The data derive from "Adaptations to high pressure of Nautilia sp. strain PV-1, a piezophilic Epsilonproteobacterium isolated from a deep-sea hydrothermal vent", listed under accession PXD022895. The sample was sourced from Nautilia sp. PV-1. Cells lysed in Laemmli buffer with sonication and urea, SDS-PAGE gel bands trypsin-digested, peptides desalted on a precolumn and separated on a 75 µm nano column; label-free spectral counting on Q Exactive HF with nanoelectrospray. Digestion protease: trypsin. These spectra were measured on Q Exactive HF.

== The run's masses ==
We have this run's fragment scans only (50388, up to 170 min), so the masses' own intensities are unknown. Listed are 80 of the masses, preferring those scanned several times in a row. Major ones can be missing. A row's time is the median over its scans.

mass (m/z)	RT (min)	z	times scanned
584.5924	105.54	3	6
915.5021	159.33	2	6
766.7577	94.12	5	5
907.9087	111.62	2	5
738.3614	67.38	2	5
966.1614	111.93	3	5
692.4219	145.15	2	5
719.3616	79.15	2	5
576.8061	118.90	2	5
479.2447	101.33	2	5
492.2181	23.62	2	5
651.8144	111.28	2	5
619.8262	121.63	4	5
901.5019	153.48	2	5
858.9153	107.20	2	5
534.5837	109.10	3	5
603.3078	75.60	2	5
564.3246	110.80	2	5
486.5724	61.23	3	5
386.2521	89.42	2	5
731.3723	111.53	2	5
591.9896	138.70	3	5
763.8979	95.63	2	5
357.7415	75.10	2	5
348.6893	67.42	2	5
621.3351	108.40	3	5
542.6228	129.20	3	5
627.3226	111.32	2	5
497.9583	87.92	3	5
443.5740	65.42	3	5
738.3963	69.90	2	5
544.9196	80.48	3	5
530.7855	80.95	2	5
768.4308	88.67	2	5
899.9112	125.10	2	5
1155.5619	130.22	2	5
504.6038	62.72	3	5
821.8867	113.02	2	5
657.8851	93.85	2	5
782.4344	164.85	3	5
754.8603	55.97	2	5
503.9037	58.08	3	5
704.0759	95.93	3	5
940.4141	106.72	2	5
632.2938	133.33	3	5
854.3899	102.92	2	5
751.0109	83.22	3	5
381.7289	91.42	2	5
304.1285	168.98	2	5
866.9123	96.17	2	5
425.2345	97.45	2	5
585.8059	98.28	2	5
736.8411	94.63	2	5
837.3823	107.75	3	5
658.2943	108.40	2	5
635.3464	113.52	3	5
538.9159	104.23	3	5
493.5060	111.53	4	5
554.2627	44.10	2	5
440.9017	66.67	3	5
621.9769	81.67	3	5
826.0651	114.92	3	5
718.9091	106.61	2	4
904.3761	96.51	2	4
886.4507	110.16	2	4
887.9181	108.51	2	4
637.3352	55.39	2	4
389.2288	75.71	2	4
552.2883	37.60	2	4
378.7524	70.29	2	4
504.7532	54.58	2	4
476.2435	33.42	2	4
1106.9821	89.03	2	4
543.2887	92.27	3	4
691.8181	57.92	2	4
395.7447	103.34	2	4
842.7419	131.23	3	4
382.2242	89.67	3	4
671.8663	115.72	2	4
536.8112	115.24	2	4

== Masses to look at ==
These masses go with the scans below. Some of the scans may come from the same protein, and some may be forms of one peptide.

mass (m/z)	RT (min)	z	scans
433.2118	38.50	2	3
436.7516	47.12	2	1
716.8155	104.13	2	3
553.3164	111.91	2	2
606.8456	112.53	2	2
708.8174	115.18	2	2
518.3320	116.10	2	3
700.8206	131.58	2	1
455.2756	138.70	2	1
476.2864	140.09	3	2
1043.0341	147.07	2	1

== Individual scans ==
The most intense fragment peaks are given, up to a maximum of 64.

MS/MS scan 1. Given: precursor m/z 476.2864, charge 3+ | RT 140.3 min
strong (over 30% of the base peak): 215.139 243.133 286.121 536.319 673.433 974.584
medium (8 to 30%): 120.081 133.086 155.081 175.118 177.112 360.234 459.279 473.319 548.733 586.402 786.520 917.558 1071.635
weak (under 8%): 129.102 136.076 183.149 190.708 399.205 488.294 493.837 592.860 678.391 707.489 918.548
What it could be:
- IELPGMLSLLGKR (confidence 99%)
Source protein: Cytochrome D ubiquinol oxidase subunit I (NAMH_0093, B9L7C2, Nautilia profundicola)
Peak identities:
* 175.118 = y1
* 360.234 = y3
* 473.319 = y4
* 586.402 = y5
* 673.433 = y6
* 786.520 = y7
* 917.558 = y8
* 459.279 = y8++
* 974.584 = y9
* 1071.635 = y10
* 536.319 = y10++
* 592.860 = y11++
* 243.133 = b2
* 215.139 = a2
* 155.081 = internal-PG
* 286.121 = internal-PGM
* 399.205 = internal-LPGM

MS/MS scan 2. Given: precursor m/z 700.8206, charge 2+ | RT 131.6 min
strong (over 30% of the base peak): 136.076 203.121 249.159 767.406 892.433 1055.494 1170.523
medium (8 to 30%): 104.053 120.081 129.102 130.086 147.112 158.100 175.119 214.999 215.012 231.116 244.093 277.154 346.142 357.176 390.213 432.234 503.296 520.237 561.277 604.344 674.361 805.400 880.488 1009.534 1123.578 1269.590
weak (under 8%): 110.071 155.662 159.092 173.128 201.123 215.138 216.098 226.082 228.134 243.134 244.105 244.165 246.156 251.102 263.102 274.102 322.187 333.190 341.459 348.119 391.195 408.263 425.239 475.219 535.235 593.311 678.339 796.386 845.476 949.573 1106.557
What it could be:
- MVDYSMLEWAR (confidence 99%)
Source protein: Cytochrome D ubiquinol oxidase subunit I (NAMH_0093, B9L7C2, Nautilia profundicola)
Peak identities:
* 175.119 = y1
* 246.156 = y2
* 432.234 = y3
* 561.277 = y4
* 674.361 = y5
* 805.400 = y6
* 892.433 = y7
* 1055.494 = y8
* 1170.523 = y9
* 1269.590 = y10
* 231.116 = b2
* 346.142 = b3
* 203.121 = a2
* 215.138 = internal-LE-CO
* 243.134 = internal-LE
* 251.102 = internal-YS
* 104.053 = imm. M
* 136.076 = imm. Y
* 159.092 = imm. W
Likely interfering peptide: YLNEIYTLGWK, charge 2, m/z 700.37; its peaks: y1 147.112, b2 277.154, y2 333.190, y3 390.213, b3 391.195, y4 503.296, b4 520.237, y5 604.344, y6 767.406, b6 796.386, y7 880.488, y8 1009.534, y9 1123.578

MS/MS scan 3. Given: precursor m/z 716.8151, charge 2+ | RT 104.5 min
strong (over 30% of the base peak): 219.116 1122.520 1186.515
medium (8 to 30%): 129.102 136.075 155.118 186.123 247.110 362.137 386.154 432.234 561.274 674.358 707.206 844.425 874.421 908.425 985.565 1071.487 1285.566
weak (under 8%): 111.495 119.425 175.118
Against scan 2, this peptide measures about 31.99 Da heavier. The peaks in common include scan 2's y1, y3, y4 and y5.
What it could be:
- M[Oxidation]VDYSM[Oxidation]LEWAR (confidence 99%)
Source protein: Cytochrome D ubiquinol oxidase subunit I (NAMH_0093, B9L7C2, Nautilia profundicola)
Peak identities:
* 175.118 = y1
* 432.234 = y3
* 561.274 = y4
* 674.358 = y5
* 908.425 = y7
* 1071.487 = y8
* 1186.515 = y9
* 247.110 = b2
* 362.137 = b3
* 844.425 = y7-CH4SO
* 1122.520 = y9-CH4SO
* 219.116 = a2
* 136.075 = imm. Y

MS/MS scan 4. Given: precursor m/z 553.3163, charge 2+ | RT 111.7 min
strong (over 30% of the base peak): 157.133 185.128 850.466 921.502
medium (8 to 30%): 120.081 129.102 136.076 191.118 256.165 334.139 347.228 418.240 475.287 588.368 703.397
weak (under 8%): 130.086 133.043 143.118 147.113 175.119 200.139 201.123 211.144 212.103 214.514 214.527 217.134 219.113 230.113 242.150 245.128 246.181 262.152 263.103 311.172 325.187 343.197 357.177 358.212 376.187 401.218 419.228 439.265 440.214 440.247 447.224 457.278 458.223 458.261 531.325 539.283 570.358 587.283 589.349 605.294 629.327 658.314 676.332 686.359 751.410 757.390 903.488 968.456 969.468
What it could be:
- ALAFDIQTVK (confidence 99%)
Source protein: Abc transport system permease protein (NAMH_0081, B9L7B4, Nautilia profundicola)
Peak identities:
* 147.113 = y1
* 246.181 = y2
* 347.228 = y3
* 475.287 = y4
* 588.368 = y5
* 703.397 = y6
* 850.466 = y7
* 921.502 = y8
* 185.128 = b2
* 256.165 = b3
* 129.102 = y1-H2O
* 130.086 = y1-NH3
* 457.278 = y4-H2O
* 458.261 = y4-NH3
* 570.358 = y5-H2O
* 343.197 = y6-H2O++
* 903.488 = y8-H2O
* 157.133 = a2
* 191.118 = internal-AF-CO
* 201.123 = internal-TV
* 212.103 = internal-QT-H2O
* 219.113 = internal-AF
* 230.113 = internal-QT
* 242.150 = internal-IQ
* 263.103 = internal-FD
* 334.139 = internal-AFD
* 357.177 = internal-DIQ
* 376.187 = internal-FDI
* 447.224 = internal-LAFD
* 458.223 = internal-DIQT
* 120.081 = imm. F

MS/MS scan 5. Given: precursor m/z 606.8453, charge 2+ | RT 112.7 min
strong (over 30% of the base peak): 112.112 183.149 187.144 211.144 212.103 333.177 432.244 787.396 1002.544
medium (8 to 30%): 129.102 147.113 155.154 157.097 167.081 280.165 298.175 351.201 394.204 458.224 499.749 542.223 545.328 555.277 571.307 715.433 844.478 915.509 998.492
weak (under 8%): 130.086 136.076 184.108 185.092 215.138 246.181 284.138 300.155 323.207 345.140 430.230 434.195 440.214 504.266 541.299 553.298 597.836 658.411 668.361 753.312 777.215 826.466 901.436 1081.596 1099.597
What it could be:
- [Acetyl]-IAAAEGLIVGEK (confidence 40%)
Source protein: Cytochrome D ubiquinol oxidase subunit I (NAMH_0093, B9L7C2, Nautilia profundicola), if the peptide is right
Peak identities:
* 147.113 = y1
* 333.177 = y3
* 432.244 = y4
* 545.328 = y5
* 658.411 = y6
* 715.433 = y7
* 844.478 = y8
* 915.509 = y9
* 298.175 = b3
* 555.277 = b6
* 668.361 = b7
* 129.102 = y1-H2O
* 130.086 = y1-NH3
* 826.466 = y8-H2O
* 280.165 = b3-H2O
* 351.201 = b4-H2O
* 597.836 = parent-H2O++
* 300.155 = internal-EGL

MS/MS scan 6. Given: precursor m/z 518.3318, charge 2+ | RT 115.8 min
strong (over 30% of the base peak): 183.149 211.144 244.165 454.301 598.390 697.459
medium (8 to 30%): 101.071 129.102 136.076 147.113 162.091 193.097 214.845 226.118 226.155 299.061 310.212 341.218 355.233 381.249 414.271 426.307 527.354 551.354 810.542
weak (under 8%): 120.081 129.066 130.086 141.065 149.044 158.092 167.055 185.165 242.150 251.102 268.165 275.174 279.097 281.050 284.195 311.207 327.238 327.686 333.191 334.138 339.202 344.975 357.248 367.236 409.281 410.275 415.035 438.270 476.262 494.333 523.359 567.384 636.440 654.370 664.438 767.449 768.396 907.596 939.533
What it could be:
- GAPIVAIGIPK (confidence 99%)
Source protein: Cytochrome D ubiquinol oxidase subunit I (NAMH_0093, B9L7C2, Nautilia profundicola)
Peak identities:
* 147.113 = y1
* 244.165 = y2
* 357.248 = y3
* 414.271 = y4
* 527.354 = y5
* 598.390 = y6
* 697.459 = y7
* 810.542 = y8
* 907.596 = y9
* 454.301 = y9++
* 129.066 = b2
* 226.118 = b3
* 339.202 = b4
* 438.270 = b5
* 129.102 = y1-H2O
* 130.086 = y1-NH3
* 226.155 = y2-H2O
* 101.071 = a2
* 311.207 = a4
* 410.275 = a5
* 183.149 = internal-PI-CO
* 211.144 = internal-PI
* 242.150 = internal-AIG
* 268.165 = internal-GIP
* 284.195 = internal-IVA
* 310.212 = internal-PIV
* 341.218 = internal-VAIG
* 355.233 = internal-AIGI
* 381.249 = internal-APIV
* 494.333 = internal-PIVAI
* 551.354 = internal-PIVAIG

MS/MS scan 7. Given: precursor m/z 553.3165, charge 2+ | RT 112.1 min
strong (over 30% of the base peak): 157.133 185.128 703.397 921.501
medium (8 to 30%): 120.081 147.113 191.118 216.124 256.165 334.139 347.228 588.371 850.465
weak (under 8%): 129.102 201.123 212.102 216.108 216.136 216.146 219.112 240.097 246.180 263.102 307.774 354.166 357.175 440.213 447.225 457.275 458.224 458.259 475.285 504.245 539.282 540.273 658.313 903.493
The same precursor as scan 4 and at about the same time. Shared peaks include that scan's y1, y2, y3, y4, y5, y6, y7 and y8.
What it could be:
- ALAFDIQTVK (confidence 99%)
Source protein: Abc transport system permease protein (NAMH_0081, B9L7B4, Nautilia profundicola)
Peak identities:
* 147.113 = y1
* 246.180 = y2
* 347.228 = y3
* 475.285 = y4
* 588.371 = y5
* 703.397 = y6
* 850.465 = y7
* 921.501 = y8
* 185.128 = b2
* 256.165 = b3
* 129.102 = y1-H2O
* 457.275 = y4-H2O
* 458.259 = y4-NH3
* 903.493 = y8-H2O
* 157.133 = a2
* 191.118 = internal-AF-CO
* 201.123 = internal-TV
* 219.112 = internal-AF
* 263.102 = internal-FD
* 334.139 = internal-AFD
* 357.175 = internal-DIQ
* 447.225 = internal-LAFD
* 458.224 = internal-DIQT
* 504.245 = internal-FDIQ
* 120.081 = imm. F

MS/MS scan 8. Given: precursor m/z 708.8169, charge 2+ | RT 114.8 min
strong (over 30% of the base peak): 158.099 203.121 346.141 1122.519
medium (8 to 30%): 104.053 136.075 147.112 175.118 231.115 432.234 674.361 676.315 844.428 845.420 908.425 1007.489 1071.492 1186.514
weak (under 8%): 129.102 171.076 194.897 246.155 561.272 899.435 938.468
Against scan 3, this peptide measures about 16.00 Da lighter. Recurring here: scan 3's y1, y3, y4, y5, y7, y8 and y9. Moved by the same mass: scan 3's b2 to 231.115, b3 to 346.141.
What it could be:
- MVDYSM[Oxidation]LEWAR (confidence 99%)
Source protein: Cytochrome D ubiquinol oxidase subunit I (NAMH_0093, B9L7C2, Nautilia profundicola)
Peak identities:
* 175.118 = y1
* 246.155 = y2
* 432.234 = y3
* 561.272 = y4
* 674.361 = y5
* 908.425 = y7
* 1071.492 = y8
* 1186.514 = y9
* 231.115 = b2
* 346.141 = b3
* 844.428 = y7-CH4SO
* 1007.489 = y8-CH4SO
* 1122.519 = y9-CH4SO
* 203.121 = a2
* 104.053 = imm. M
* 136.075 = imm. Y

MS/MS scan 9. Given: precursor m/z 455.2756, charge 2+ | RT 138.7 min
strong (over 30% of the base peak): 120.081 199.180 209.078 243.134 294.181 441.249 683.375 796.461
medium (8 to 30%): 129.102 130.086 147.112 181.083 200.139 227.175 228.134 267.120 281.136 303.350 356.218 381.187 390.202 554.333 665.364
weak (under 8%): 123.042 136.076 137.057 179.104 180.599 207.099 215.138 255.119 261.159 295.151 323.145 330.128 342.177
What it could be:
- LLELFFK (confidence 99%)
Source protein: DNA-binding response regulator PhoB (phoB, B9L7X1, Nautilia profundicola)
Peak identities:
* 147.112 = y1
* 294.181 = y2
* 441.249 = y3
* 554.333 = y4
* 683.375 = y5
* 796.461 = y6
* 227.175 = b2
* 356.218 = b3
* 129.102 = y1-H2O
* 130.086 = y1-NH3
* 665.364 = y5-H2O
* 199.180 = a2
* 215.138 = internal-LE-CO
* 243.134 = internal-LE
* 261.159 = internal-LF
* 390.202 = internal-ELF
* 120.081 = imm. F

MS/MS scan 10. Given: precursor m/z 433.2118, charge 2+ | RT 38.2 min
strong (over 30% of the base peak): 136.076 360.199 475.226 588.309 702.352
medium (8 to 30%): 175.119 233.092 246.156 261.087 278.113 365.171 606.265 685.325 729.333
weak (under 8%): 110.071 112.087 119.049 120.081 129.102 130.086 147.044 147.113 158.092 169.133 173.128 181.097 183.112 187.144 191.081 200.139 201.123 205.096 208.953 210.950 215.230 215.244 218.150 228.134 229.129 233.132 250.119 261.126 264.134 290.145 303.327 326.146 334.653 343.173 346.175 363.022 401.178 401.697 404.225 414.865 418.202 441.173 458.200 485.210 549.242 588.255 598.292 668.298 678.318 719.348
What it could be:
- YNIDNAR (confidence 99%)
Source protein: Cytochrome D ubiquinol oxidase subunit I (NAMH_0093, B9L7C2, Nautilia profundicola)
Peak identities:
* 175.119 = y1
* 246.156 = y2
* 360.199 = y3
* 475.226 = y4
* 588.309 = y5
* 702.352 = y6
* 278.113 = b2
* 158.092 = y1-NH3
* 229.129 = y2-NH3
* 343.173 = y3-NH3
* 458.200 = y4-NH3
* 685.325 = y6-NH3
* 261.087 = b2-NH3
* 250.119 = a2
* 200.139 = internal-NI-CO
* 228.134 = internal-NI
* 112.087 = imm. R-NH3
* 136.076 = imm. Y
Likely interfering peptide: M[Oxidation]LGMQDR, charge 2, m/z 433.70; its peaks: b2 261.126, y2 290.145, y3 418.202, y4 549.242, y5 606.265, y6 719.348

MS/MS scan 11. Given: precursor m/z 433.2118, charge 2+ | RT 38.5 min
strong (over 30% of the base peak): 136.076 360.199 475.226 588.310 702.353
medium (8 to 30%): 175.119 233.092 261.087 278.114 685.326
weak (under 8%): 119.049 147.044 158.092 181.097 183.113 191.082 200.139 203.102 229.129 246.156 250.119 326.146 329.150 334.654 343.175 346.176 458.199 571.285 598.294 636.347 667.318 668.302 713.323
The same precursor as scan 10 and at about the same time. Recurring here: that scan's b2, y1, y2, y3, y4, y5 and y6.
What it could be:
- YNIDNAR (confidence 99%)
Source protein: Cytochrome D ubiquinol oxidase subunit I (NAMH_0093, B9L7C2, Nautilia profundicola)
Peak identities:
* 175.119 = y1
* 246.156 = y2
* 360.199 = y3
* 475.226 = y4
* 588.310 = y5
* 702.353 = y6
* 278.114 = b2
* 158.092 = y1-NH3
* 229.129 = y2-NH3
* 343.175 = y3-NH3
* 458.199 = y4-NH3
* 571.285 = y5-NH3
* 685.326 = y6-NH3
* 261.087 = b2-NH3
* 250.119 = a2
* 136.076 = imm. Y

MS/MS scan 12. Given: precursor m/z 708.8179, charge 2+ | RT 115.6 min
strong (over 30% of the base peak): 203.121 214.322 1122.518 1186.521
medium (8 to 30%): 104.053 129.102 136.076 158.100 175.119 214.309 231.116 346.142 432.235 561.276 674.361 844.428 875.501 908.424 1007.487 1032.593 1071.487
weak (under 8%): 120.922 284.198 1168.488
Same precursor as scan 8. Recurring here: scan 8's b3, y1, y3, y4, y5, y7, y8 and y9.
What it could be:
- MVDYSM[Oxidation]LEWAR (confidence 99%)
Source protein: Cytochrome D ubiquinol oxidase subunit I (NAMH_0093, B9L7C2, Nautilia profundicola)
Peak identities:
* 175.119 = y1
* 432.235 = y3
* 561.276 = y4
* 674.361 = y5
* 908.424 = y7
* 1071.487 = y8
* 1186.521 = y9
* 231.116 = b2
* 346.142 = b3
* 844.428 = y7-CH4SO
* 1007.487 = y8-CH4SO
* 1122.518 = y9-CH4SO
* 203.121 = a2
* 104.053 = imm. M
* 136.076 = imm. Y

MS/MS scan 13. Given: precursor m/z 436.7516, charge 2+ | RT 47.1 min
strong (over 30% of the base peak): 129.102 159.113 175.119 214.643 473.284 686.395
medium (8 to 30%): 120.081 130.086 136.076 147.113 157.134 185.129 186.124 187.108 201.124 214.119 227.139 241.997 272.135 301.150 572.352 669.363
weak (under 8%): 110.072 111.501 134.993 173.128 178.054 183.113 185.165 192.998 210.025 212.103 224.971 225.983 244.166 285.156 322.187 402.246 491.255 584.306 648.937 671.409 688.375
What it could be:
- SVNVAINR (confidence 99%)
Source protein: DNA-binding response regulator PhoB (phoB, B9L7X1, Nautilia profundicola)
Peak identities:
* 175.119 = y1
* 402.246 = y3
* 473.284 = y4
* 572.352 = y5
* 686.395 = y6
* 187.108 = b2
* 301.150 = b3
* 272.135 = y2-NH3
* 669.363 = y6-NH3
* 159.113 = a2
* 157.134 = internal-AI-CO
* 185.129 = internal-AI
* 186.124 = internal-VN-CO
* 214.119 = internal-VN
* 285.156 = internal-NVA

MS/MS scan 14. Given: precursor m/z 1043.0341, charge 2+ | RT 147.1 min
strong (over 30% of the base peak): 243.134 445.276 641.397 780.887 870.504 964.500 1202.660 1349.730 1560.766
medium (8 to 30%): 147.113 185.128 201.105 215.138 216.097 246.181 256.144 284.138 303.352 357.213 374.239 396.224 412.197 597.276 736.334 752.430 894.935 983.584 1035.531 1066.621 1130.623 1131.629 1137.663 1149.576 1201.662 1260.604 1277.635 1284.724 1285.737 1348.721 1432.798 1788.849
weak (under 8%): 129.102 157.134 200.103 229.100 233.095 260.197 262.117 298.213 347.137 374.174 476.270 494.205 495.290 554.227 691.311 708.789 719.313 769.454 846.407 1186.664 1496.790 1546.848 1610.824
What it could be:
- LEMTDFFAM[Oxidation]ITQPVAQVK (confidence 90%)
Source protein: Cytochrome D ubiquinol oxidase subunit I (NAMH_0093, B9L7C2, Nautilia profundicola)
Peak identities:
* 147.113 = y1
* 246.181 = y2
* 374.239 = y3
* 445.276 = y4
* 641.397 = y6
* 769.454 = y7
* 870.504 = y8
* 983.584 = y9
* 1130.623 = y10
* 1201.662 = y11
* 1348.721 = y12
* 1610.824 = y14
* 243.134 = b2
* 374.174 = b3
* 129.102 = y1-H2O
* 357.213 = y3-NH3
* 752.430 = y7-NH3
* 1066.621 = y10-CH4SO
* 1137.663 = y11-CH4SO
* 1284.724 = y12-CH4SO
* 215.138 = a2
* 396.224 = internal-QPVA
* 495.290 = internal-PVAQV
* 1131.629 = y10 M+1

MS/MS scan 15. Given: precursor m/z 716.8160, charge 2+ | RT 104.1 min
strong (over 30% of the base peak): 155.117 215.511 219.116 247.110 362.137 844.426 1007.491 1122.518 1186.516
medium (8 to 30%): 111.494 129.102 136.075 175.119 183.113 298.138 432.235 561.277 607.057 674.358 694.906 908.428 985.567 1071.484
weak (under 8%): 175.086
Same precursor as scan 3 and at about the same time. The peaks in common include scan 3's b3, y1, y3, y4, y5, y7, y8 and y9.
What it could be:
- M[Oxidation]VDYSM[Oxidation]LEWAR (confidence 99%)
Source protein: Cytochrome D ubiquinol oxidase subunit I (NAMH_0093, B9L7C2, Nautilia profundicola)
Peak identities:
* 175.119 = y1
* 432.235 = y3
* 561.277 = y4
* 674.358 = y5
* 908.428 = y7
* 1071.484 = y8
* 1186.516 = y9
* 247.110 = b2
* 362.137 = b3
* 844.426 = y7-CH4SO
* 1007.491 = y8-CH4SO
* 1122.518 = y9-CH4SO
* 183.113 = b2-CH4SO
* 298.138 = b3-CH4SO
* 219.116 = a2
* 136.075 = imm. Y

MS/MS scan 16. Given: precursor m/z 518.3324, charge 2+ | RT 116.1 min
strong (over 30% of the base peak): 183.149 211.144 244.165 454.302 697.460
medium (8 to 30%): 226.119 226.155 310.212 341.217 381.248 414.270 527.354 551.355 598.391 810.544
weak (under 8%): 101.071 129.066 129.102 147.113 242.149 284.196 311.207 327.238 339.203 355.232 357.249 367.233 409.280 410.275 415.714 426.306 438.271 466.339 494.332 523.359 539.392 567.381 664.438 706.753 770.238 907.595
Same precursor as scan 6 and at about the same time. The peaks in common include scan 6's y3, y4, y5, y6, y7, y8, y9 and y9++.
What it could be:
- GAPIVAIGIPK (confidence 99%)
Source protein: Cytochrome D ubiquinol oxidase subunit I (NAMH_0093, B9L7C2, Nautilia profundicola)
Peak identities:
* 147.113 = y1
* 244.165 = y2
* 357.249 = y3
* 414.270 = y4
* 527.354 = y5
* 598.391 = y6
* 697.460 = y7
* 810.544 = y8
* 907.595 = y9
* 454.302 = y9++
* 129.066 = b2
* 226.119 = b3
* 339.203 = b4
* 438.271 = b5
* 129.102 = y1-H2O
* 226.155 = y2-H2O
* 101.071 = a2
* 311.207 = a4
* 410.275 = a5
* 183.149 = internal-PI-CO
* 211.144 = internal-PI
* 242.149 = internal-AIG
* 284.196 = internal-IVA
* 310.212 = internal-PIV
* 341.217 = internal-VAIG
* 355.232 = internal-AIGI
* 381.248 = internal-APIV
* 494.332 = internal-PIVAI
* 551.355 = internal-PIVAIG

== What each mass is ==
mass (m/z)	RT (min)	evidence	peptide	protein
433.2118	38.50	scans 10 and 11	YNIDNAR	Cytochrome D ubiquinol oxidase subunit I (B9L7C2)
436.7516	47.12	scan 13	SVNVAINR	phoB
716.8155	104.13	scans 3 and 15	M[Oxidation]VDYSM[Oxidation]LEWAR	Cytochrome D ubiquinol oxidase subunit I (B9L7C2)
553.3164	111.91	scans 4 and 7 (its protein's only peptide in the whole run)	ALAFDIQTVK	Abc transport system permease protein (B9L7B4) (rests on one peptide)
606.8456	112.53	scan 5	[Acetyl]-IAAAEGLIVGEK (only a guess)	Cytochrome D ubiquinol oxidase subunit I (B9L7C2), if the peptide is right
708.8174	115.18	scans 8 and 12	MVDYSM[Oxidation]LEWAR	Cytochrome D ubiquinol oxidase subunit I (B9L7C2)
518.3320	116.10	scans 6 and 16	GAPIVAIGIPK	Cytochrome D ubiquinol oxidase subunit I (B9L7C2)
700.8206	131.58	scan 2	MVDYSMLEWAR	Cytochrome D ubiquinol oxidase subunit I (B9L7C2)
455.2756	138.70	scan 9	LLELFFK	phoB
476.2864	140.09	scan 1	IELPGMLSLLGKR	Cytochrome D ubiquinol oxidase subunit I (B9L7C2)
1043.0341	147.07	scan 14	LEMTDFFAM[Oxidation]ITQPVAQVK	Cytochrome D ubiquinol oxidase subunit I (B9L7C2)

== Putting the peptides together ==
- Scans 1, 2, 3, 6, 8, 10, 11, 12, 14, 15 and 16: 5 peptides of Cytochrome D ubiquinol oxidase subunit I (NAMH_0093, B9L7C2, Nautilia profundicola). These scans cover residues 1-11, 163-187, 269-279 and 297-309 of its 524 residues. Scan 5 may belong here too.
- Scans 9 and 13: 2 peptides of DNA-binding response regulator PhoB (phoB, B9L7X1, Nautilia profundicola). These scans cover residues 157-163 and 185-192 of its 212 residues.